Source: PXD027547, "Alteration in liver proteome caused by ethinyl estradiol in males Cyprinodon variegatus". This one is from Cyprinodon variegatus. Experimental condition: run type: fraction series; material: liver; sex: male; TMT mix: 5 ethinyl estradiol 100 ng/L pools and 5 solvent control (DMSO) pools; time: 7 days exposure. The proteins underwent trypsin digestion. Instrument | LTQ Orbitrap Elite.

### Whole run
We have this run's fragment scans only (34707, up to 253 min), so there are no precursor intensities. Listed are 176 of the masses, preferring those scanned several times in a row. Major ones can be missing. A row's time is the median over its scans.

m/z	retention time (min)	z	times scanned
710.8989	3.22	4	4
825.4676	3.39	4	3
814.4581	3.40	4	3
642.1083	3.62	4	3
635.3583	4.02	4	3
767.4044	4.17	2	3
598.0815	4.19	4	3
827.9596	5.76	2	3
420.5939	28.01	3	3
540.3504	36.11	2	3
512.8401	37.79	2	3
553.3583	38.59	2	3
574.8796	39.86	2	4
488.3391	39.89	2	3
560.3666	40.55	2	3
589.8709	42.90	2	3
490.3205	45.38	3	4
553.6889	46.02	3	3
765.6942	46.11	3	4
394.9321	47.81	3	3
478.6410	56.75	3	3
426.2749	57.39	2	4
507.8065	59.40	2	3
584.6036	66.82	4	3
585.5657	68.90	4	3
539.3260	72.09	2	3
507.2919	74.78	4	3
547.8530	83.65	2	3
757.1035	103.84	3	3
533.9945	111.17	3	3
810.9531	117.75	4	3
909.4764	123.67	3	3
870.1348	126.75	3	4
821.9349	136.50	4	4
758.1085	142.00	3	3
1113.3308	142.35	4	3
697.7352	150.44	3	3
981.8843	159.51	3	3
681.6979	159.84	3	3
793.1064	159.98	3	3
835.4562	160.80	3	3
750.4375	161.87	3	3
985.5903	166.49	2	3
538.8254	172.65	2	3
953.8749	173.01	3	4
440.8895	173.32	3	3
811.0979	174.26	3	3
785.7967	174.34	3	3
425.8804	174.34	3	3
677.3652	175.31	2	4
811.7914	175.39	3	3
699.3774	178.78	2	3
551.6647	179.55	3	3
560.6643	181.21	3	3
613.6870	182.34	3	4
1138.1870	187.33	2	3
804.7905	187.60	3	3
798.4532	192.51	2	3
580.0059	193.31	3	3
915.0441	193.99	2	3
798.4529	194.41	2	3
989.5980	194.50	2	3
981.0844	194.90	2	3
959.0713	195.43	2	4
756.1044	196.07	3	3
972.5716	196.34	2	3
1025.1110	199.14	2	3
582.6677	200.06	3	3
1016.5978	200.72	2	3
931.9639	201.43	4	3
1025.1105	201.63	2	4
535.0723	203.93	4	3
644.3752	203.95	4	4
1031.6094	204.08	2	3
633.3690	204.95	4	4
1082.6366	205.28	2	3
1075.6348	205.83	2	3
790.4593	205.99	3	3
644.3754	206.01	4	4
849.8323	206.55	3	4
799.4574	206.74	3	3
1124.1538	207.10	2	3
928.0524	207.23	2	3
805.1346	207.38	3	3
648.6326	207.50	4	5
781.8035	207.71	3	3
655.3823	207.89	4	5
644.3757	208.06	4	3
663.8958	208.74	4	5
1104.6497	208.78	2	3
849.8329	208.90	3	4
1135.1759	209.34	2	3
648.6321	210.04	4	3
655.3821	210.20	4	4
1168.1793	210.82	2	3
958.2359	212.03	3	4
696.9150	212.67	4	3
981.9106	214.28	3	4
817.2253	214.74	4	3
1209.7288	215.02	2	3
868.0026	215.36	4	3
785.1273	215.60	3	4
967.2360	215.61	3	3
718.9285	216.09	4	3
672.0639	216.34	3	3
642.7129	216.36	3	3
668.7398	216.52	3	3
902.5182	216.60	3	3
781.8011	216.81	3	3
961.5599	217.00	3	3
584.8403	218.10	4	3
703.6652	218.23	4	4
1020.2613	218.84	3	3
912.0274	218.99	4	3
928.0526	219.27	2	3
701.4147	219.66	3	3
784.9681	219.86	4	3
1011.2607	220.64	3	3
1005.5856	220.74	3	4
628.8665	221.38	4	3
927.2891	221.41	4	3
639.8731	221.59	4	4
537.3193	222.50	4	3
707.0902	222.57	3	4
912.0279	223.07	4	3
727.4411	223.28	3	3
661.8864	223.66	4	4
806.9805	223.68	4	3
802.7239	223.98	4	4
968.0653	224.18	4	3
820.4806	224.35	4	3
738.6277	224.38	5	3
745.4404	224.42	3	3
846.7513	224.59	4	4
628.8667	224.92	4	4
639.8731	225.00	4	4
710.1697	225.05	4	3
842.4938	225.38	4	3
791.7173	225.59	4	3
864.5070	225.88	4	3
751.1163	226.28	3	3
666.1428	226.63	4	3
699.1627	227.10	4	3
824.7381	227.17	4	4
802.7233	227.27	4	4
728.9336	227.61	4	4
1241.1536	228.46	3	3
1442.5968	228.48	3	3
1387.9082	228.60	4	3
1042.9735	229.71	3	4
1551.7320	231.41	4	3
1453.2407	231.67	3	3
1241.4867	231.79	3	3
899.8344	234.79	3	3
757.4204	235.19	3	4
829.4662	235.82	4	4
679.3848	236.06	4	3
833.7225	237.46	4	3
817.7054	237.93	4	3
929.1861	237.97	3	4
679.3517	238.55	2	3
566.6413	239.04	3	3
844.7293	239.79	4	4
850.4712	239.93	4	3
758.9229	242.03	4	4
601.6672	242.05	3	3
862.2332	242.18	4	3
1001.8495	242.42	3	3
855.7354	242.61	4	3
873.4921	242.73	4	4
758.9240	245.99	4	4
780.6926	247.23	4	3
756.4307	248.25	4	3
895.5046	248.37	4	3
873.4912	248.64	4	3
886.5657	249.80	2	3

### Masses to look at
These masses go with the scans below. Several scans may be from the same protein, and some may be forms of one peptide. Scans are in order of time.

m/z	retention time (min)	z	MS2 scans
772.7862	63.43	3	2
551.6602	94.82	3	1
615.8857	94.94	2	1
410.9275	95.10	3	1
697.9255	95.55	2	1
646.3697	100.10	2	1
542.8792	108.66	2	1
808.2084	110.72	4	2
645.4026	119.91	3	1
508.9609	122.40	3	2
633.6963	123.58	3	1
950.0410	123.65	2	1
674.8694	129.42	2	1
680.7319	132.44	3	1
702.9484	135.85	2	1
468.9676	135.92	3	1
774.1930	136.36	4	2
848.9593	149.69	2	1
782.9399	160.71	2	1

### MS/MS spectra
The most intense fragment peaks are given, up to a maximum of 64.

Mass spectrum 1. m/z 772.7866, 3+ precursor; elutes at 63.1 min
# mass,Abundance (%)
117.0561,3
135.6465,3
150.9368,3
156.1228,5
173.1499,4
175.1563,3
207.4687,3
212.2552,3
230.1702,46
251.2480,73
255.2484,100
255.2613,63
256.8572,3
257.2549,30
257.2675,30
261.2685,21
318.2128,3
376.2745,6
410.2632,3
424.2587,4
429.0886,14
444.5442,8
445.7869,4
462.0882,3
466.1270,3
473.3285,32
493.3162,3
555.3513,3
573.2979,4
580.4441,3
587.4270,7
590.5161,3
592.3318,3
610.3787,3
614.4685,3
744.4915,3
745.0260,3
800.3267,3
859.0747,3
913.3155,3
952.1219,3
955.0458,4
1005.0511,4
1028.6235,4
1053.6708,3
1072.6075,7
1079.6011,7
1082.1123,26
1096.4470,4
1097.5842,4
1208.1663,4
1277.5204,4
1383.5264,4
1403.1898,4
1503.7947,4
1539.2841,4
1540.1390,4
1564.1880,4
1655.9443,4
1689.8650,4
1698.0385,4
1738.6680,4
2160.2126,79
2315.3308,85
Peak identities: no ion series assigned
Assignment: no confident match

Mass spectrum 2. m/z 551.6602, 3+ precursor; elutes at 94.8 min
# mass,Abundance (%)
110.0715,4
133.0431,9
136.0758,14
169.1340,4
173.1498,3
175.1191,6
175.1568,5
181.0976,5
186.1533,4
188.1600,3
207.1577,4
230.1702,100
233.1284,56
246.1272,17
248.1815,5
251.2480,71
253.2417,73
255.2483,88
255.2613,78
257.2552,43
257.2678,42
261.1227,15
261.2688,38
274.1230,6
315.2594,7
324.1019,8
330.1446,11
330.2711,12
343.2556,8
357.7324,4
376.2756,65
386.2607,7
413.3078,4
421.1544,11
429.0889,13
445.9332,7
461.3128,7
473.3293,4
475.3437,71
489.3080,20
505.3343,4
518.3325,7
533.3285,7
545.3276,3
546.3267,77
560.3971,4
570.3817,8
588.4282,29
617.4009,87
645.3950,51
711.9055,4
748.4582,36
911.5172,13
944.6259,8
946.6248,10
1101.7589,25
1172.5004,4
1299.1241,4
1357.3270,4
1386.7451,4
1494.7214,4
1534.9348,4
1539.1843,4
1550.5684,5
Peak identities:
376.28	y1
475.34	y2
588.43	y3
748.46	y4
911.52	y5
489.31	b2
546.33	b3
645.40	b4
330.27	a1
461.31	a2
518.33	a3
617.40	a4
421.15	int PYC(cam)
133.04	immonium C(cam)
136.08	immonium Y
230.17	cleaved tag
Assignment: K(tmt)MGVPYC(cam)IVK(tmt) - 98%

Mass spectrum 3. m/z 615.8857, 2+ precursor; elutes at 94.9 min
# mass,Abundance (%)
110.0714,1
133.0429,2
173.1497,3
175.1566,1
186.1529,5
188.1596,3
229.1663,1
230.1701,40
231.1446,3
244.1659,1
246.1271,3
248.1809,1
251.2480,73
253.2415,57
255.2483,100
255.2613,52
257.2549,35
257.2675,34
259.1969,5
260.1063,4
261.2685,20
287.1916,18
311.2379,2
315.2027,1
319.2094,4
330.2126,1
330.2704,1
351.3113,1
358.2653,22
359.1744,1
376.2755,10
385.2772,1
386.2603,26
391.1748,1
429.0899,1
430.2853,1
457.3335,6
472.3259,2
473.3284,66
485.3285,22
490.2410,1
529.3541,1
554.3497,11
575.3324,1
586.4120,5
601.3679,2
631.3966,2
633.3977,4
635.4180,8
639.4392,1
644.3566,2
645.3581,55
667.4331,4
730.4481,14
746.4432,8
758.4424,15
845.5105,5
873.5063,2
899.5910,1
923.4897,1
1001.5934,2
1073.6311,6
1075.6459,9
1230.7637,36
Peak identities:
376.28	y1
473.33	y2
586.41	y3
746.44	y4
845.51	y5
287.19	b1
386.26	b2
485.33	b3
645.36	b4
758.44	b5
259.20	a1
358.27	a2
457.33	a3
730.45	a5
1230.76	precursor
359.17	int VVC(cam)
133.04	immonium C(cam)
230.17	cleaved tag
Assignment: (tmt)-GVVC(cam)IPK(tmt) - 99%

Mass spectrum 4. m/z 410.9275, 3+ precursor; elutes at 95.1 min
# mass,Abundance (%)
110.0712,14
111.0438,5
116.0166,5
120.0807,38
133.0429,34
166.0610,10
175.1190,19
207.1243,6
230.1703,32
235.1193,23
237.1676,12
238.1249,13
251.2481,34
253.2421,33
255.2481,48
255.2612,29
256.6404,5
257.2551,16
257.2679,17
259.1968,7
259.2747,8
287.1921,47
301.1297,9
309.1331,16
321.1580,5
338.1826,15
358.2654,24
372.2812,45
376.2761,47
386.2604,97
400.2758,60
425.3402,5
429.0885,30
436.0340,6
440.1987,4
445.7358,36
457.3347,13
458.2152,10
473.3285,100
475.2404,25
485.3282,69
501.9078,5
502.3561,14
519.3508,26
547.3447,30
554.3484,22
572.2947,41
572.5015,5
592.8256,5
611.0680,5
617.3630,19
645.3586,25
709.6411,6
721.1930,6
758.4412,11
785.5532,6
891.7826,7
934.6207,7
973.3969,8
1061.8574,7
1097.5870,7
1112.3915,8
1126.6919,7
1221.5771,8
The same neutral mass as scan 3, in a different charge state and at about the same time. Shared peaks include that scan's b1, b2, b3, b4, b5, y1 and y2.
Peak identities:
376.28	y1
473.33	y2
237.17	y2^2+
287.19	b1
386.26	b2
485.33	b3
645.36	b4
758.44	b5
259.20	a1
358.27	a2
457.33	a3
617.36	a4
133.04	immonium C(cam)
230.17	cleaved tag
Assignment: (tmt)-GVVC(cam)IPK(tmt) - 98%

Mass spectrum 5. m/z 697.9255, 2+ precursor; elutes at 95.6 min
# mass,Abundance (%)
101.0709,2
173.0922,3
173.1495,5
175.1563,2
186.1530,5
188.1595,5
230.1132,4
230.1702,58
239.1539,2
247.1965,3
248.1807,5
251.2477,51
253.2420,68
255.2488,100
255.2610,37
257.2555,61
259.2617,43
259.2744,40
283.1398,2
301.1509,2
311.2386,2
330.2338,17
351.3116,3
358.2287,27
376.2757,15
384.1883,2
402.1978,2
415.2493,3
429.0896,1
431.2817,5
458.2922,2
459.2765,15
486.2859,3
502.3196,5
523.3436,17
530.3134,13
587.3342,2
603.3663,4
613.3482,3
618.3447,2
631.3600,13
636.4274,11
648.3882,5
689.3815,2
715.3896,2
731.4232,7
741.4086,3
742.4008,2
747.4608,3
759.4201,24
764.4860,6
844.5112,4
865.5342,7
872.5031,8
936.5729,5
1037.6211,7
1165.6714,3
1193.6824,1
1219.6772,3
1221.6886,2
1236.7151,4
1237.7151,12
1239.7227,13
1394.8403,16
Peak identities:
376.28	y1
523.34	y2
636.43	y3
764.49	y4
865.53	y5
936.57	y6
1037.62	y7
358.23	b1
459.28	b2
530.31	b3
631.36	b4
759.42	b5
872.50	b6
747.46	y4-NH3
613.35	b4-H2O
741.41	b5-H2O
330.23	a1
431.28	a2
502.32	a3
603.37	a4
731.42	a5
844.51	a6
1394.84	precursor
283.14	int ATQ-H2O
301.15	int ATQ
402.20	int TATQ
101.07	immonium Q
230.17	cleaved tag
Assignment: (tmt)-QTATQLFK(tmt) - 99%

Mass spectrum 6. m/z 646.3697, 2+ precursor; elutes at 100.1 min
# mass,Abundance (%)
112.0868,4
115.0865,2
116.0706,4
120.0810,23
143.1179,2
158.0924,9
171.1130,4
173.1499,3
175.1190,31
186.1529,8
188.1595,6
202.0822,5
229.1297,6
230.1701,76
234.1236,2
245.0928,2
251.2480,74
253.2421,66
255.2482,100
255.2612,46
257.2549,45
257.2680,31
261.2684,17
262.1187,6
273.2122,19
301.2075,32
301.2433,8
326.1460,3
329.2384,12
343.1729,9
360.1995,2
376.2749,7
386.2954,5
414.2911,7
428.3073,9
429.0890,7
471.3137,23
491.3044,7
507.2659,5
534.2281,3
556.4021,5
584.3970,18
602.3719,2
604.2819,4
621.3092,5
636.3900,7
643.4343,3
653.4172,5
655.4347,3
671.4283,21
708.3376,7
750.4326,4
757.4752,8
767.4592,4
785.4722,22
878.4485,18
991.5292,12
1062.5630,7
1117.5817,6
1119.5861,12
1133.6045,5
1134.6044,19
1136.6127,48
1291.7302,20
Peak identities:
175.12	y1
360.20	y3
507.27	y4
621.31	y5
708.34	y6
878.45	y8
991.53	y9
301.21	b1
414.29	b2
471.31	b3
584.40	b4
671.43	b5
785.47	b6
158.09	y1-NH3
229.13	y2-NH3
343.17	y3-NH3
604.28	y5-NH3
653.42	b5-H2O
767.46	b6-H2O
273.21	a1
386.30	a2
556.40	a4
643.43	a5
757.48	a6
1291.73	precursor
112.09	immonium R-NH3
120.08	immonium F
230.17	cleaved tag
Assignment: (tmt)-AIGLSNFNAR - 99%

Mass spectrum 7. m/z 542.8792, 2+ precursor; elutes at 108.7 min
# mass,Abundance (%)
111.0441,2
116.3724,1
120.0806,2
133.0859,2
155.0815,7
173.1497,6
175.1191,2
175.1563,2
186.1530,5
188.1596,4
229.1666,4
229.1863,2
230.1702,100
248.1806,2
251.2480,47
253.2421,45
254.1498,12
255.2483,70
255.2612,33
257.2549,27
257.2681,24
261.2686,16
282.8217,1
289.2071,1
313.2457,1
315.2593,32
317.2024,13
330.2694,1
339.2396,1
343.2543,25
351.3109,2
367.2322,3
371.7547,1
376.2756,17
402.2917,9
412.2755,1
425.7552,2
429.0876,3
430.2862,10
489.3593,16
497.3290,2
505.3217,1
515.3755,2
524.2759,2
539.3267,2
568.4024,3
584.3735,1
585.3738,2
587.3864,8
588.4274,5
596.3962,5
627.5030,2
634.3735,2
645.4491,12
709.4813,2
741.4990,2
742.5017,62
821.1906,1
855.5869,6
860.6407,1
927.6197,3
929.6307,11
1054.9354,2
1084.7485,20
Peak identities:
376.28	y1
489.36	y2
588.43	y3
497.33	b4
596.40	b5
709.48	b6
568.40	a5
1084.75	precursor
230.17	cleaved tag
Assignment: RARLVLK(tmt) - 30%

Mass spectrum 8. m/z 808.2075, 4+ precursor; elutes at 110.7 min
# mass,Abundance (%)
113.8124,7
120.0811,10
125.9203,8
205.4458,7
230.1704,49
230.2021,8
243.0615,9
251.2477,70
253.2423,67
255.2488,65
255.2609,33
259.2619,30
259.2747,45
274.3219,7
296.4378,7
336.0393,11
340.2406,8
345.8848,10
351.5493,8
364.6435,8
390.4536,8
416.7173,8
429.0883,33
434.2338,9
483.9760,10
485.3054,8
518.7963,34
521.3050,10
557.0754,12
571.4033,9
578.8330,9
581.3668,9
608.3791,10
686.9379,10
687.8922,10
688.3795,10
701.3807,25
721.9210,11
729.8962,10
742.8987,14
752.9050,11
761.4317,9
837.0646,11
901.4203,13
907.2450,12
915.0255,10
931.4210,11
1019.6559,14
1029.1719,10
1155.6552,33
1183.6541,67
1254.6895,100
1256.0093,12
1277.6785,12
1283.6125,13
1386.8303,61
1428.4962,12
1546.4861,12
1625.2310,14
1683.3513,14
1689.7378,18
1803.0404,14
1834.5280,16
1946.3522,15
Peak identities:
1386.83	y9
915.03	y13^2+
518.80	b5^2+
1183.65	b6
1254.69	b7
701.38	b8^2+
742.90	b9-H2O^2+
1155.66	a6
120.08	immonium F
230.17	cleaved tag
Assignment: (tmt)-K(tmt)TC(cam)TSFAFTQVNPEDK(tmt)GALAK(tmt) - 90%

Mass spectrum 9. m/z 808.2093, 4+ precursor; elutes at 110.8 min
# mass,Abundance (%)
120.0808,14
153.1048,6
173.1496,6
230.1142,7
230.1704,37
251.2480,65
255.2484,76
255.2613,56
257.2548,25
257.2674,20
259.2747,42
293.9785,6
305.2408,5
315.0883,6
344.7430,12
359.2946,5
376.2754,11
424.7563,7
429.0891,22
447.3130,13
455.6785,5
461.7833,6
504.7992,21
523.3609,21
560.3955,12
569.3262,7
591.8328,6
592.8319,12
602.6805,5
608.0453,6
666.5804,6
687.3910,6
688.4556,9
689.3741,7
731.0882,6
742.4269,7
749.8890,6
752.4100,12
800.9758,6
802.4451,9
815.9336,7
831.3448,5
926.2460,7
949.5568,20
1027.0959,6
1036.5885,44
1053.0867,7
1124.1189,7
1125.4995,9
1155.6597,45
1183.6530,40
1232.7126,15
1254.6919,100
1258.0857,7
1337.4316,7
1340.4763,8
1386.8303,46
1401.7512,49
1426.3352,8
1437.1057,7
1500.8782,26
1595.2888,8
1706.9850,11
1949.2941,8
Same precursor as scan 8 and at about the same time. Shared peaks include scan 8's b6, b7 and y9.
Peak identities:
376.28	y1
447.31	y2
560.40	y3
688.46	y5
523.36	y6^2+
1386.83	y9
1500.88	y10
344.74	b2^2+
424.76	b3^2+
949.56	b4
1036.59	b5
1183.65	b6
1254.69	b7
1401.75	b8
815.93	b10^2+
742.43	y10-NH3^2+
1155.66	a6
120.08	immonium F
230.17	cleaved tag
Assignment: (tmt)-K(tmt)TC(cam)TSFAFTQVNPEDK(tmt)GALAK(tmt) - 99%

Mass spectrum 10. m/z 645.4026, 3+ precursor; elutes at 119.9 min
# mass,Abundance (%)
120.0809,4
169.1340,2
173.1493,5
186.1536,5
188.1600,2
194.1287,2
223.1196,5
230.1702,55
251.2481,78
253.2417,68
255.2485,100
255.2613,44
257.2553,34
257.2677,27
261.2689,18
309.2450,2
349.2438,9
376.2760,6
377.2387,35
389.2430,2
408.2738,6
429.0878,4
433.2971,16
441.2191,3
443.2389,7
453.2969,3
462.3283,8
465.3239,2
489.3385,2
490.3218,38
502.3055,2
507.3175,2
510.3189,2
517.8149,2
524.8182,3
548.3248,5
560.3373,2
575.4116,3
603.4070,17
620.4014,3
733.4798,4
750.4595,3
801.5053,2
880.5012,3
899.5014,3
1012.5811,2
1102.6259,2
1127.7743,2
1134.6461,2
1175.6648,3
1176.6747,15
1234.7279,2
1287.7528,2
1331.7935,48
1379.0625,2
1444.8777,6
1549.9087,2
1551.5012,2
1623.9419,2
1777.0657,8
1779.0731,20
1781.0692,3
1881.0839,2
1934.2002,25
Peak identities:
376.28	y1
433.30	y2
548.32	y3
453.30	y4^2+
517.81	y5^2+
1331.79	y8
1444.88	y9
377.24	b1
490.32	b2
603.41	b3
801.51	b5
349.24	a1
462.33	a2
575.41	a3
1934.20	precursor
899.50	int PTVEK(tmt)D
120.08	immonium F
230.17	cleaved tag
Assignment: (tmt)-FIIPTVEK(tmt)DGK(tmt) - 99%

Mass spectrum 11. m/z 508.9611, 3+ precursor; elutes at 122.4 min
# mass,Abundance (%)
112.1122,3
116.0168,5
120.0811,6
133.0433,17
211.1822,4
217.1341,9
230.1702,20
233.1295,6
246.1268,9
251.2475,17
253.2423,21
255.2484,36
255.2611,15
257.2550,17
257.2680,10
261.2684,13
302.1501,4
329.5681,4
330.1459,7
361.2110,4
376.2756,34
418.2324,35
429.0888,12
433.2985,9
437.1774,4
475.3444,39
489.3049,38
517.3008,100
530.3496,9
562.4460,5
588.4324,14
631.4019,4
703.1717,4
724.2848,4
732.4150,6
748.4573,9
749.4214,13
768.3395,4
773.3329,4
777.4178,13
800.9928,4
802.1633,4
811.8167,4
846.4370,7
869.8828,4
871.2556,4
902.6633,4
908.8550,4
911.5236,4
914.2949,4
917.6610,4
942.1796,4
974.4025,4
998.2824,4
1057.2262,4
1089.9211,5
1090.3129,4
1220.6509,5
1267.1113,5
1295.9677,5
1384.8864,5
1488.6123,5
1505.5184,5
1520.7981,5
Against scan 2, this peptide measures about 128.10 Da lighter. Shared peaks include that scan's y1, y2, y3, y4 and y5. Moved by the same mass: that scan's b2 to 361.21 (b1 here), b3 to 418.23 (b2 here), b4 to 517.30 (b3 here).
Peak identities:
376.28	y1
475.34	y2
588.43	y3
748.46	y4
911.52	y5
361.21	b1
418.23	b2
517.30	b3
777.42	b5
489.30	a3
749.42	a5
133.04	immonium C(cam)
230.17	cleaved tag
Assignment: (tmt)-MGVPYC(cam)IVK(tmt) - 99%

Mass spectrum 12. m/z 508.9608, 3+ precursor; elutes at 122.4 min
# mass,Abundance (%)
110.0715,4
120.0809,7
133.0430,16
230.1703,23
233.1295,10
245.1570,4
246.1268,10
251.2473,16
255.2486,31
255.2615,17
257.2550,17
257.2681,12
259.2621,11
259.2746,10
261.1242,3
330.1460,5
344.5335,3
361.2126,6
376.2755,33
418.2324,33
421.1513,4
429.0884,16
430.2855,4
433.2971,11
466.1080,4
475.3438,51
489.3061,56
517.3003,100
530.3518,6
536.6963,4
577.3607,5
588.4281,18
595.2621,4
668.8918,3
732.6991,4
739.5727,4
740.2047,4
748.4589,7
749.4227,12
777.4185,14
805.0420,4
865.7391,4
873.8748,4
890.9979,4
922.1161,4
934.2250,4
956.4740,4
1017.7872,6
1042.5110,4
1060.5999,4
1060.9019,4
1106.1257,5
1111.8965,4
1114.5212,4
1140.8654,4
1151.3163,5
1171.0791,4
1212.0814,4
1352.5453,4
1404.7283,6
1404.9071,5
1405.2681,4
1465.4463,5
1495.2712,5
The same precursor as scan 11 and at about the same time. Recurring here: scan 11's b1, b2, b3, b5, y1, y2, y3 and y4.
Peak identities:
376.28	y1
475.34	y2
588.43	y3
748.46	y4
361.21	b1
418.23	b2
517.30	b3
777.42	b5
489.31	a3
749.42	a5
233.13	int PY-CO
261.12	int PY
421.15	int PYC(cam)
133.04	immonium C(cam)
230.17	cleaved tag
Assignment: (tmt)-MGVPYC(cam)IVK(tmt) - 99%

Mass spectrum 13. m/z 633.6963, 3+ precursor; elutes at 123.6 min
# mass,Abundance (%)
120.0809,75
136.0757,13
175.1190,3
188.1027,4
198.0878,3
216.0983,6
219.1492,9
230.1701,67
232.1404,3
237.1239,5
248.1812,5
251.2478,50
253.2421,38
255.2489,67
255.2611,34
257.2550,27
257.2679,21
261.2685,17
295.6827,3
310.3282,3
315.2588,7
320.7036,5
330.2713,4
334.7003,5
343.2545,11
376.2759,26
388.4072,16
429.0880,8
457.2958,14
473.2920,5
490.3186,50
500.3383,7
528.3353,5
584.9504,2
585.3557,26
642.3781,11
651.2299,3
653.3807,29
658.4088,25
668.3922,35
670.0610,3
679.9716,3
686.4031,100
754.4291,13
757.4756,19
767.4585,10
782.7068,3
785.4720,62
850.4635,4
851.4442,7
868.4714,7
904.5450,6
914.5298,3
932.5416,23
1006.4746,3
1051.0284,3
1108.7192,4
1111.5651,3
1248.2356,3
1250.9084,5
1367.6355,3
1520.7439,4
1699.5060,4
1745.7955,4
Peak identities:
376.28	y1
490.32	y2
653.38	y3
754.43	y4
868.47	y5
343.25	b1
457.30	b2
528.34	b3
585.36	b4
686.40	b5
785.47	b6
932.54	b7
473.29	y2-NH3
850.46	y5-H2O
851.44	y5-NH3
668.39	b5-H2O
767.46	b6-H2O
914.53	b7-H2O
315.26	a1
500.34	a3
658.41	a5
757.48	a6
904.55	a7
188.10	int NT-CO
198.09	int NT-H2O
216.10	int NT
120.08	immonium F
136.08	immonium Y
230.17	cleaved tag
Assignment: (tmt)-LNAGTVFVNTYNK(tmt) - 99%

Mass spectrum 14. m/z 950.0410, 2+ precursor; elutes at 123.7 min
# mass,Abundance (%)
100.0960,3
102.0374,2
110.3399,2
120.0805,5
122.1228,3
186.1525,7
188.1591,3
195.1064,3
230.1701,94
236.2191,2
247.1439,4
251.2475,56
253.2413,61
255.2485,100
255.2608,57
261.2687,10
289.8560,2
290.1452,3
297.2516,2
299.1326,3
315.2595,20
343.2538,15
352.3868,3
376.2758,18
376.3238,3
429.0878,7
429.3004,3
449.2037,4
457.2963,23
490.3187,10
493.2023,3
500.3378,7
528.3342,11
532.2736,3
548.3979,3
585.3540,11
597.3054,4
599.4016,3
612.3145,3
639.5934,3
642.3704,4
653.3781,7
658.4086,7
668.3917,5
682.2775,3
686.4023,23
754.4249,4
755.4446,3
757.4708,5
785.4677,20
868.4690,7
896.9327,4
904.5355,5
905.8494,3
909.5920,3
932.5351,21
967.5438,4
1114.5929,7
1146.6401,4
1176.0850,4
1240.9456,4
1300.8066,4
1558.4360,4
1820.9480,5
Same neutral mass as scan 13, at another charge and at about the same time. Shared peaks include that scan's b5, b6, b7, y1, y2, y3, y4 and y5.
Peak identities:
376.28	y1
490.32	y2
653.38	y3
754.42	y4
868.47	y5
967.54	y6
1114.59	y7
343.25	b1
457.30	b2
528.33	b3
585.35	b4
686.40	b5
785.47	b6
932.54	b7
668.39	b5-H2O
315.26	a1
429.30	a2
500.34	a3
658.41	a5
757.47	a6
493.20	int NTYN
120.08	immonium F
230.17	cleaved tag
Assignment: (tmt)-LNAGTVFVNTYNK(tmt) - 99%

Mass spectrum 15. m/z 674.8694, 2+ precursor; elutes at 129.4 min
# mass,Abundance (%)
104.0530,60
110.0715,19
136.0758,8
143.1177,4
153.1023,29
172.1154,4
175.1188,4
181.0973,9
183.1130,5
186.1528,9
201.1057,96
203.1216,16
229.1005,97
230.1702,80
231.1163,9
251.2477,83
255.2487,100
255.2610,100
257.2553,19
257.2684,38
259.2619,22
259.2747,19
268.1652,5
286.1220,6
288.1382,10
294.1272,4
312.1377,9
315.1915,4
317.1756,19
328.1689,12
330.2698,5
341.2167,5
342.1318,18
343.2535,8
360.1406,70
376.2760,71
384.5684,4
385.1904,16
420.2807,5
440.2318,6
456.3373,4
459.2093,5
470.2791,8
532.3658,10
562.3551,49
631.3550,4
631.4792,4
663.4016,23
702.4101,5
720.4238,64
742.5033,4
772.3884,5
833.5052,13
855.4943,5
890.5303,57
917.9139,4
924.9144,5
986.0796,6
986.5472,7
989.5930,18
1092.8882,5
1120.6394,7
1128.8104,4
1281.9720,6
Peak identities:
376.28	y1
562.36	y2
663.40	y3
720.42	y4
833.51	y5
890.53	y6
989.59	y7
1120.64	y8
229.10	b2
360.14	b3
459.21	b4
702.41	y4-H2O
342.13	b3-H2O
201.11	a2
203.12	int MV-CO
231.12	int MV
288.14	int MVG
328.17	int PMV
385.19	int PMVG
104.05	immonium M
230.17	cleaved tag
Assignment: MPMVGLGTWK(tmt) - 99%

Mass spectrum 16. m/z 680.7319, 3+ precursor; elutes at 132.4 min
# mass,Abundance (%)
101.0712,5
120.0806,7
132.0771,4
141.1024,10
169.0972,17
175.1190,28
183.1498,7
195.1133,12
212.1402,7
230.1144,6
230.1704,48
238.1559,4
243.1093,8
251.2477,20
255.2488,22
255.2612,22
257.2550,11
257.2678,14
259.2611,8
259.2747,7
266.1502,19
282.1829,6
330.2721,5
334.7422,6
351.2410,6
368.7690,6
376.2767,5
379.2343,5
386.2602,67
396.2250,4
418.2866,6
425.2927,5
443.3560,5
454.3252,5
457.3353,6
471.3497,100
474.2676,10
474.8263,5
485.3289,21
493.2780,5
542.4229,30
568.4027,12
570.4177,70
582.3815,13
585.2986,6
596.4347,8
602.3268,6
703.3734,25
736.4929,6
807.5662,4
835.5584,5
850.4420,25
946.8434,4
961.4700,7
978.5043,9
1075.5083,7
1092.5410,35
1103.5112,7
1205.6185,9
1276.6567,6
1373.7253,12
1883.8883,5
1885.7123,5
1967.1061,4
Peak identities:
175.12	y1
474.27	y4
602.33	y5
703.37	y6
850.44	y7
978.50	y8
1092.54	y9
1205.62	y10
1276.66	y11
1373.73	y12
471.35	b2
570.42	b3
835.56	b6
418.29	b6^2+
474.83	b7^2+
585.30	y5-NH3
961.47	y8-NH3
1075.51	y9-NH3
454.33	b2-NH3
443.36	a2
542.42	a3
807.57	a6
141.10	int PA-CO
169.10	int PA
195.11	int PP
230.11	int TQ
243.11	int NQ
266.15	int PPA
282.18	int PAI
379.23	int PPAI
396.23	int PAIN
457.34	int K(tmt)V
493.28	int PPAIN
101.07	immonium Q
120.08	immonium F
230.17	cleaved tag
Assignment: LK(tmt)VPPAINQFTQALDR - 99%

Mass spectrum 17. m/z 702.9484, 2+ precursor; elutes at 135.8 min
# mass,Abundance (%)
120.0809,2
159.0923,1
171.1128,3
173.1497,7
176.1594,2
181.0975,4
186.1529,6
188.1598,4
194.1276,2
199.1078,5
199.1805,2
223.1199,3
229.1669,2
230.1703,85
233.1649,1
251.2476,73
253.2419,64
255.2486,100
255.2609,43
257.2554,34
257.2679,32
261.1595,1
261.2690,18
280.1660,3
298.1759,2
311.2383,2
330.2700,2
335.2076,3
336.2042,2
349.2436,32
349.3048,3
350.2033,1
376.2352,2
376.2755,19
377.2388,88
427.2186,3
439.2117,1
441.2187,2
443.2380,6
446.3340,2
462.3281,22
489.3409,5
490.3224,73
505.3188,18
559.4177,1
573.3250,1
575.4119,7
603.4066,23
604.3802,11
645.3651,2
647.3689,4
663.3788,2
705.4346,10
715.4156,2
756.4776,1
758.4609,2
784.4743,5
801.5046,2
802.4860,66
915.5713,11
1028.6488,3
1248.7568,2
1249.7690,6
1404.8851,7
Against scan 10, the neutral mass is about 529.30 Da lighter. The peaks in common include scan 10's b1, b2, b3, b5 and y1. Moved by the same mass: scan 10's y8 to 802.49 (y5 here), y9 to 915.57 (y6 here).
Peak identities:
376.28	y1
505.32	y2
604.38	y3
705.43	y4
802.49	y5
915.57	y6
1028.65	y7
377.24	b1
490.32	b2
603.41	b3
801.50	b5
784.47	y5-H2O
349.24	a1
462.33	a2
575.41	a3
1404.89	precursor
171.11	int PT-CO
181.10	int PT-H2O
199.11	int PT
280.17	int PTV-H2O
298.18	int PTV
427.22	int PTVE
120.08	immonium F
230.17	cleaved tag
Assignment: (tmt)-FIIPTVEK(tmt) - 99%

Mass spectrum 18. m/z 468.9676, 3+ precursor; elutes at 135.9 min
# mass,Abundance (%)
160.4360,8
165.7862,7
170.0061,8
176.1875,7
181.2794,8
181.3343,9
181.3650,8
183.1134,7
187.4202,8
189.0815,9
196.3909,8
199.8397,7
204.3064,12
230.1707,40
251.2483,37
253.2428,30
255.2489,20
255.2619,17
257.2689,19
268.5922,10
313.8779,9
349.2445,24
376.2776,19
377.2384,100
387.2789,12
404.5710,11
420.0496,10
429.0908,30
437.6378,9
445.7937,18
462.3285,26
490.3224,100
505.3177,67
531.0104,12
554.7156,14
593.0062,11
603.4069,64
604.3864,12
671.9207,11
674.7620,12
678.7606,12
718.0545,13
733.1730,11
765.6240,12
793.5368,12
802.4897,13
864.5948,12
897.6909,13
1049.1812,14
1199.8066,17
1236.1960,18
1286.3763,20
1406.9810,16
The same neutral mass as scan 17, in a different charge state and at about the same time. Recurring here: scan 17's b1, b2, b3, y1, y2, y3 and y5.
Peak identities:
376.28	y1
505.32	y2
604.39	y3
802.49	y5
377.24	b1
490.32	b2
603.41	b3
349.24	a1
462.33	a2
230.17	cleaved tag
Assignment: (tmt)-FIIPTVEK(tmt) - 99%

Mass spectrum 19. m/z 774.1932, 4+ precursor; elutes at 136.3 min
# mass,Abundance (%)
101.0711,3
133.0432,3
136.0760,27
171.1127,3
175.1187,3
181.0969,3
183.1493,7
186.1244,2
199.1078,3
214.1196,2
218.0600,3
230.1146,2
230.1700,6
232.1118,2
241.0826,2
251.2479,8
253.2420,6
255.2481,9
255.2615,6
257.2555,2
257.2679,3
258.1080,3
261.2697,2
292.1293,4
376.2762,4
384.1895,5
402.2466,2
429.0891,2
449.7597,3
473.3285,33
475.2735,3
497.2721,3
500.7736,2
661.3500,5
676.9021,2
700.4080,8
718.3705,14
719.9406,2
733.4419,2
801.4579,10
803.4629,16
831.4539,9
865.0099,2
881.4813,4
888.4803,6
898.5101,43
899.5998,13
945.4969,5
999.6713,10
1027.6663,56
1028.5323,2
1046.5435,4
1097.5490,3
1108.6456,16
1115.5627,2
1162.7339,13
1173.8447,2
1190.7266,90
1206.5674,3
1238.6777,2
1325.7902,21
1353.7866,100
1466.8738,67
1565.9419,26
Peak identities:
175.12	y1
402.25	y3
700.41	y6
801.46	y7
898.51	y8
449.76	y8^2+
1108.65	y10
899.60	b4
1027.67	b5
1190.73	b6
1353.79	b7
1466.87	b8
1565.94	b9
865.01	b10^2+
881.48	y8-NH3
999.67	a5
1162.73	a6
1325.79	a7
171.11	int PT-CO
181.10	int PT-H2O
199.11	int PT
230.11	int QE-CO
258.11	int QE
292.13	int QY
384.19	int PTGQ
497.27	int PTGQL
101.07	immonium Q
136.08	immonium Y
230.17	cleaved tag
Assignment: (tmt)-K(tmt)LAQQYYLVYQEPIPTGQLVQR - 99%
Further peaks fit a co-eluting peptide: (tmt)-GTSWGLGGTC(cam)VNVGC(cam)IPK(tmt), 3+, precursor 774.41. Ions: y1 376.28, y2 473.33, b3 475.27, b4 661.35, b5 718.37, y5 803.46, b6 831.45, b7 888.48, b8 945.50, b9 1046.54, b10 1206.57

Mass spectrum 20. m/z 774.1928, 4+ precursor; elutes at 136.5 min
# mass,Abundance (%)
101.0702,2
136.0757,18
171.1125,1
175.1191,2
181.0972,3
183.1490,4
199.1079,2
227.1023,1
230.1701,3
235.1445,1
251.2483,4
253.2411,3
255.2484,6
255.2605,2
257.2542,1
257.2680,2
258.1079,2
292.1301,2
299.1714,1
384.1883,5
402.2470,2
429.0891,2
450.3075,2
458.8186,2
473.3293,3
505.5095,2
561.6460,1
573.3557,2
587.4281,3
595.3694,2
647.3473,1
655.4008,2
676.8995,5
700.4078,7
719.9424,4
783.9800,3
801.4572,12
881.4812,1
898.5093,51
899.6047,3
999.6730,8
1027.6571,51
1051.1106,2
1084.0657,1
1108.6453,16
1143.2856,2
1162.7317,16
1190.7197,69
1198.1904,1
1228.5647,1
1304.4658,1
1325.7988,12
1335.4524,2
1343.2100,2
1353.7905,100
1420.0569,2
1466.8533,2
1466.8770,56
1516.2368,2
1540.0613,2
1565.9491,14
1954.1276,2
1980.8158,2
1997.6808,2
Same precursor as scan 19 and at about the same time. Shared peaks include scan 19's b8, b9, y1, y3, y6, y7, y8 and y10.
Peak identities:
175.12	y1
402.25	y3
700.41	y6
801.46	y7
898.51	y8
1108.65	y10
587.43	b1
899.60	b4
450.31	b4^2+
1027.66	b5
1190.72	b6
1353.79	b7
1466.88	b8
1565.95	b9
881.48	y8-NH3
999.67	a5
1162.73	a6
1325.80	a7
171.11	int PT-CO
181.10	int PT-H2O
199.11	int PT
227.10	int EP
258.11	int QE
292.13	int QY
299.17	int GQL
384.19	int PTGQ
101.07	immonium Q
136.08	immonium Y
230.17	cleaved tag
Assignment: (tmt)-K(tmt)LAQQYYLVYQEPIPTGQLVQR - 99%

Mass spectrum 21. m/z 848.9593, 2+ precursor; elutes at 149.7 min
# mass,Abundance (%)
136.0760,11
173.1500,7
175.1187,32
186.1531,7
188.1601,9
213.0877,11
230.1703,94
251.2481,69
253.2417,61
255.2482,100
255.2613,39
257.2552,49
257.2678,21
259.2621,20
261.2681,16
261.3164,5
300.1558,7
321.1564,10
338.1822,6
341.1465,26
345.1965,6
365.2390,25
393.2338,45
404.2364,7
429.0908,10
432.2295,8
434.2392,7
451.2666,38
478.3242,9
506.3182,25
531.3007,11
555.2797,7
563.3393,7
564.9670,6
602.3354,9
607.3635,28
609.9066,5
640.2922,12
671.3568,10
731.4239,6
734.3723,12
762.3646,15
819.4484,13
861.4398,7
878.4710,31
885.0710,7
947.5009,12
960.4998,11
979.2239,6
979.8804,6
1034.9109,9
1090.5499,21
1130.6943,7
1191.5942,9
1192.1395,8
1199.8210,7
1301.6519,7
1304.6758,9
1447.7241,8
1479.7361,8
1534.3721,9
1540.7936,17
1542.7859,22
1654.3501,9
Peak identities:
175.12	y1
338.18	y2
451.27	y3
878.47	y7
1090.55	y9
1191.59	y10
1304.68	y11
393.23	b1
506.32	b2
607.36	b3
819.45	b5
947.50	b6
321.16	y2-NH3
434.24	y3-NH3
861.44	y7-NH3
365.24	a1
478.32	a2
300.16	int LAD
341.15	int PDQ
640.29	int PDQLAD
136.08	immonium Y
230.17	cleaved tag
Assignment: (tmt)-YITPDQLADLYR - 99%
Further peaks fit a co-eluting peptide: (tmt)-DSVAC(cam)VVLTFK(tmt), 2+, precursor 848.99. Ions: b2 432.23, b3 531.30, b4 602.34, b5 762.36, b7 960.50

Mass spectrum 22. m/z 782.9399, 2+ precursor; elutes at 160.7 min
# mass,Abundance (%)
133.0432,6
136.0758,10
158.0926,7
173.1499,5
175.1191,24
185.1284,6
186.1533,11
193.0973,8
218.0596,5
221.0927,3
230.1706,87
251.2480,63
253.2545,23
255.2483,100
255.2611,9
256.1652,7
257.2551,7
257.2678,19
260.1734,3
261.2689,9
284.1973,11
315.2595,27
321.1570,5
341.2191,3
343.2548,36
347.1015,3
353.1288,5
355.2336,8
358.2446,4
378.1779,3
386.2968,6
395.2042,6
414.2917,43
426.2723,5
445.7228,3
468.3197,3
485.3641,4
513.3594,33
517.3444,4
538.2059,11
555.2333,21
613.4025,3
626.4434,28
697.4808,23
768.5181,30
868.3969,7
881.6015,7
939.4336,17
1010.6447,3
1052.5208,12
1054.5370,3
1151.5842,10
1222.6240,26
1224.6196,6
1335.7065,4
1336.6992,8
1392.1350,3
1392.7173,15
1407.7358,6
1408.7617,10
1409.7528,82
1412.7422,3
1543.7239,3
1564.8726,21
Peak identities:
175.12	y1
395.20	y3
555.23	y4
868.40	y7
939.43	y8
1052.52	y9
1151.58	y10
1222.62	y11
343.25	b1
414.29	b2
513.36	b3
626.44	b4
697.48	b5
768.52	b6
881.60	b7
1010.64	b8
158.09	y1-NH3
321.16	y2-NH3
378.18	y3-NH3
538.21	y4-NH3
315.26	a1
386.30	a2
485.36	a3
1564.87	precursor
185.13	int LA
193.10	int GY-CO
218.06	int C(cam)G
221.09	int GY
256.17	int LAA
284.20	int AVL
347.10	int EC(cam)G
355.23	int AVLA
133.04	immonium C(cam)
136.08	immonium Y
230.17	cleaved tag
Assignment: (tmt)-LAVLAALEC(cam)GYR - 99%

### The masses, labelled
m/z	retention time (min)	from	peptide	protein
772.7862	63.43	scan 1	unknown	-
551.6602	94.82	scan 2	K(tmt)MGVPYC(cam)IVK(tmt)	60S ribosomal protein L7a (A0A3Q2E8Q3)
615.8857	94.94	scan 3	(tmt)-GVVC(cam)IPK(tmt)	alcohol dehydrogenase (NADP(+)) (A0A3Q2FT72)
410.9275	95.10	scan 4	(tmt)-GVVC(cam)IPK(tmt)	alcohol dehydrogenase (NADP(+)) (A0A3Q2FT72)
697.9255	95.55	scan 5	(tmt)-QTATQLFK(tmt)	60S ribosomal protein L7a (A0A3Q2E8Q3)
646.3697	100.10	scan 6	(tmt)-AIGLSNFNAR	alcohol dehydrogenase (NADP(+)) (A0A3Q2FT72)
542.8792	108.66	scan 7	RARLVLK(tmt) (only a guess)	Membrane associated guanylate kinase, WW and PDZ domain containing 1a (A0A3Q2E266), if the peptide is right
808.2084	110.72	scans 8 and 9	(tmt)-K(tmt)TC(cam)TSFAFTQVNPEDK(tmt)GALAK(tmt)	60S ribosomal protein L7a (A0A3Q2E8Q3)
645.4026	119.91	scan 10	(tmt)-FIIPTVEK(tmt)DGK(tmt)	alcohol dehydrogenase (NADP(+)) (A0A3Q2FT72)
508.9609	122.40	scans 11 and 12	(tmt)-MGVPYC(cam)IVK(tmt)	60S ribosomal protein L7a (A0A3Q2E8Q3)
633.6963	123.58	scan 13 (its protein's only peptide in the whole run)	(tmt)-LNAGTVFVNTYNK(tmt)	Cytosolic 10-formyltetrahydrofolate dehydrogenase-like (A0A3Q2CQS0) (rests on one peptide)
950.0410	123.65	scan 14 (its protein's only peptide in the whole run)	(tmt)-LNAGTVFVNTYNK(tmt)	Cytosolic 10-formyltetrahydrofolate dehydrogenase-like (A0A3Q2CQS0) (rests on one peptide)
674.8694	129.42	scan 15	MPMVGLGTWK(tmt)	alcohol dehydrogenase (NADP(+)) (A0A3Q2FT72)
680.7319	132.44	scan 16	LK(tmt)VPPAINQFTQALDR	60S ribosomal protein L7a (A0A3Q2E8Q3)
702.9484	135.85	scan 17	(tmt)-FIIPTVEK(tmt)	alcohol dehydrogenase (NADP(+)) (A0A3Q2FT72)
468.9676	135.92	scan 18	(tmt)-FIIPTVEK(tmt)	alcohol dehydrogenase (NADP(+)) (A0A3Q2FT72)
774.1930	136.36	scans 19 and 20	(tmt)-K(tmt)LAQQYYLVYQEPIPTGQLVQR	Proteasome subunit alpha type (A0A3Q2FG08)
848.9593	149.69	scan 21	(tmt)-YITPDQLADLYR	phosphopyruvate hydratase (A0A3Q2CIT6)
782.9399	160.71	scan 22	(tmt)-LAVLAALEC(cam)GYR	alcohol dehydrogenase (NADP(+)) (A0A3Q2FT72)

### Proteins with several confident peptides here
- Scans 2, 5, 8, 9, 11, 12 and 16: 5 peptides of 60S ribosomal protein L7a (A0A3Q2E8Q3). These scans cover residues 82-105, 184-193 and 205-225 of its 274 residues.
- Scans 3, 4, 6, 10, 15, 17, 18 and 22: 6 peptides of alcohol dehydrogenase (NADP(+)) (A0A3Q2FT72). These scans cover residues 13-22, 30-41, 157-166, 256-262 and 297-307 of its 324 residues.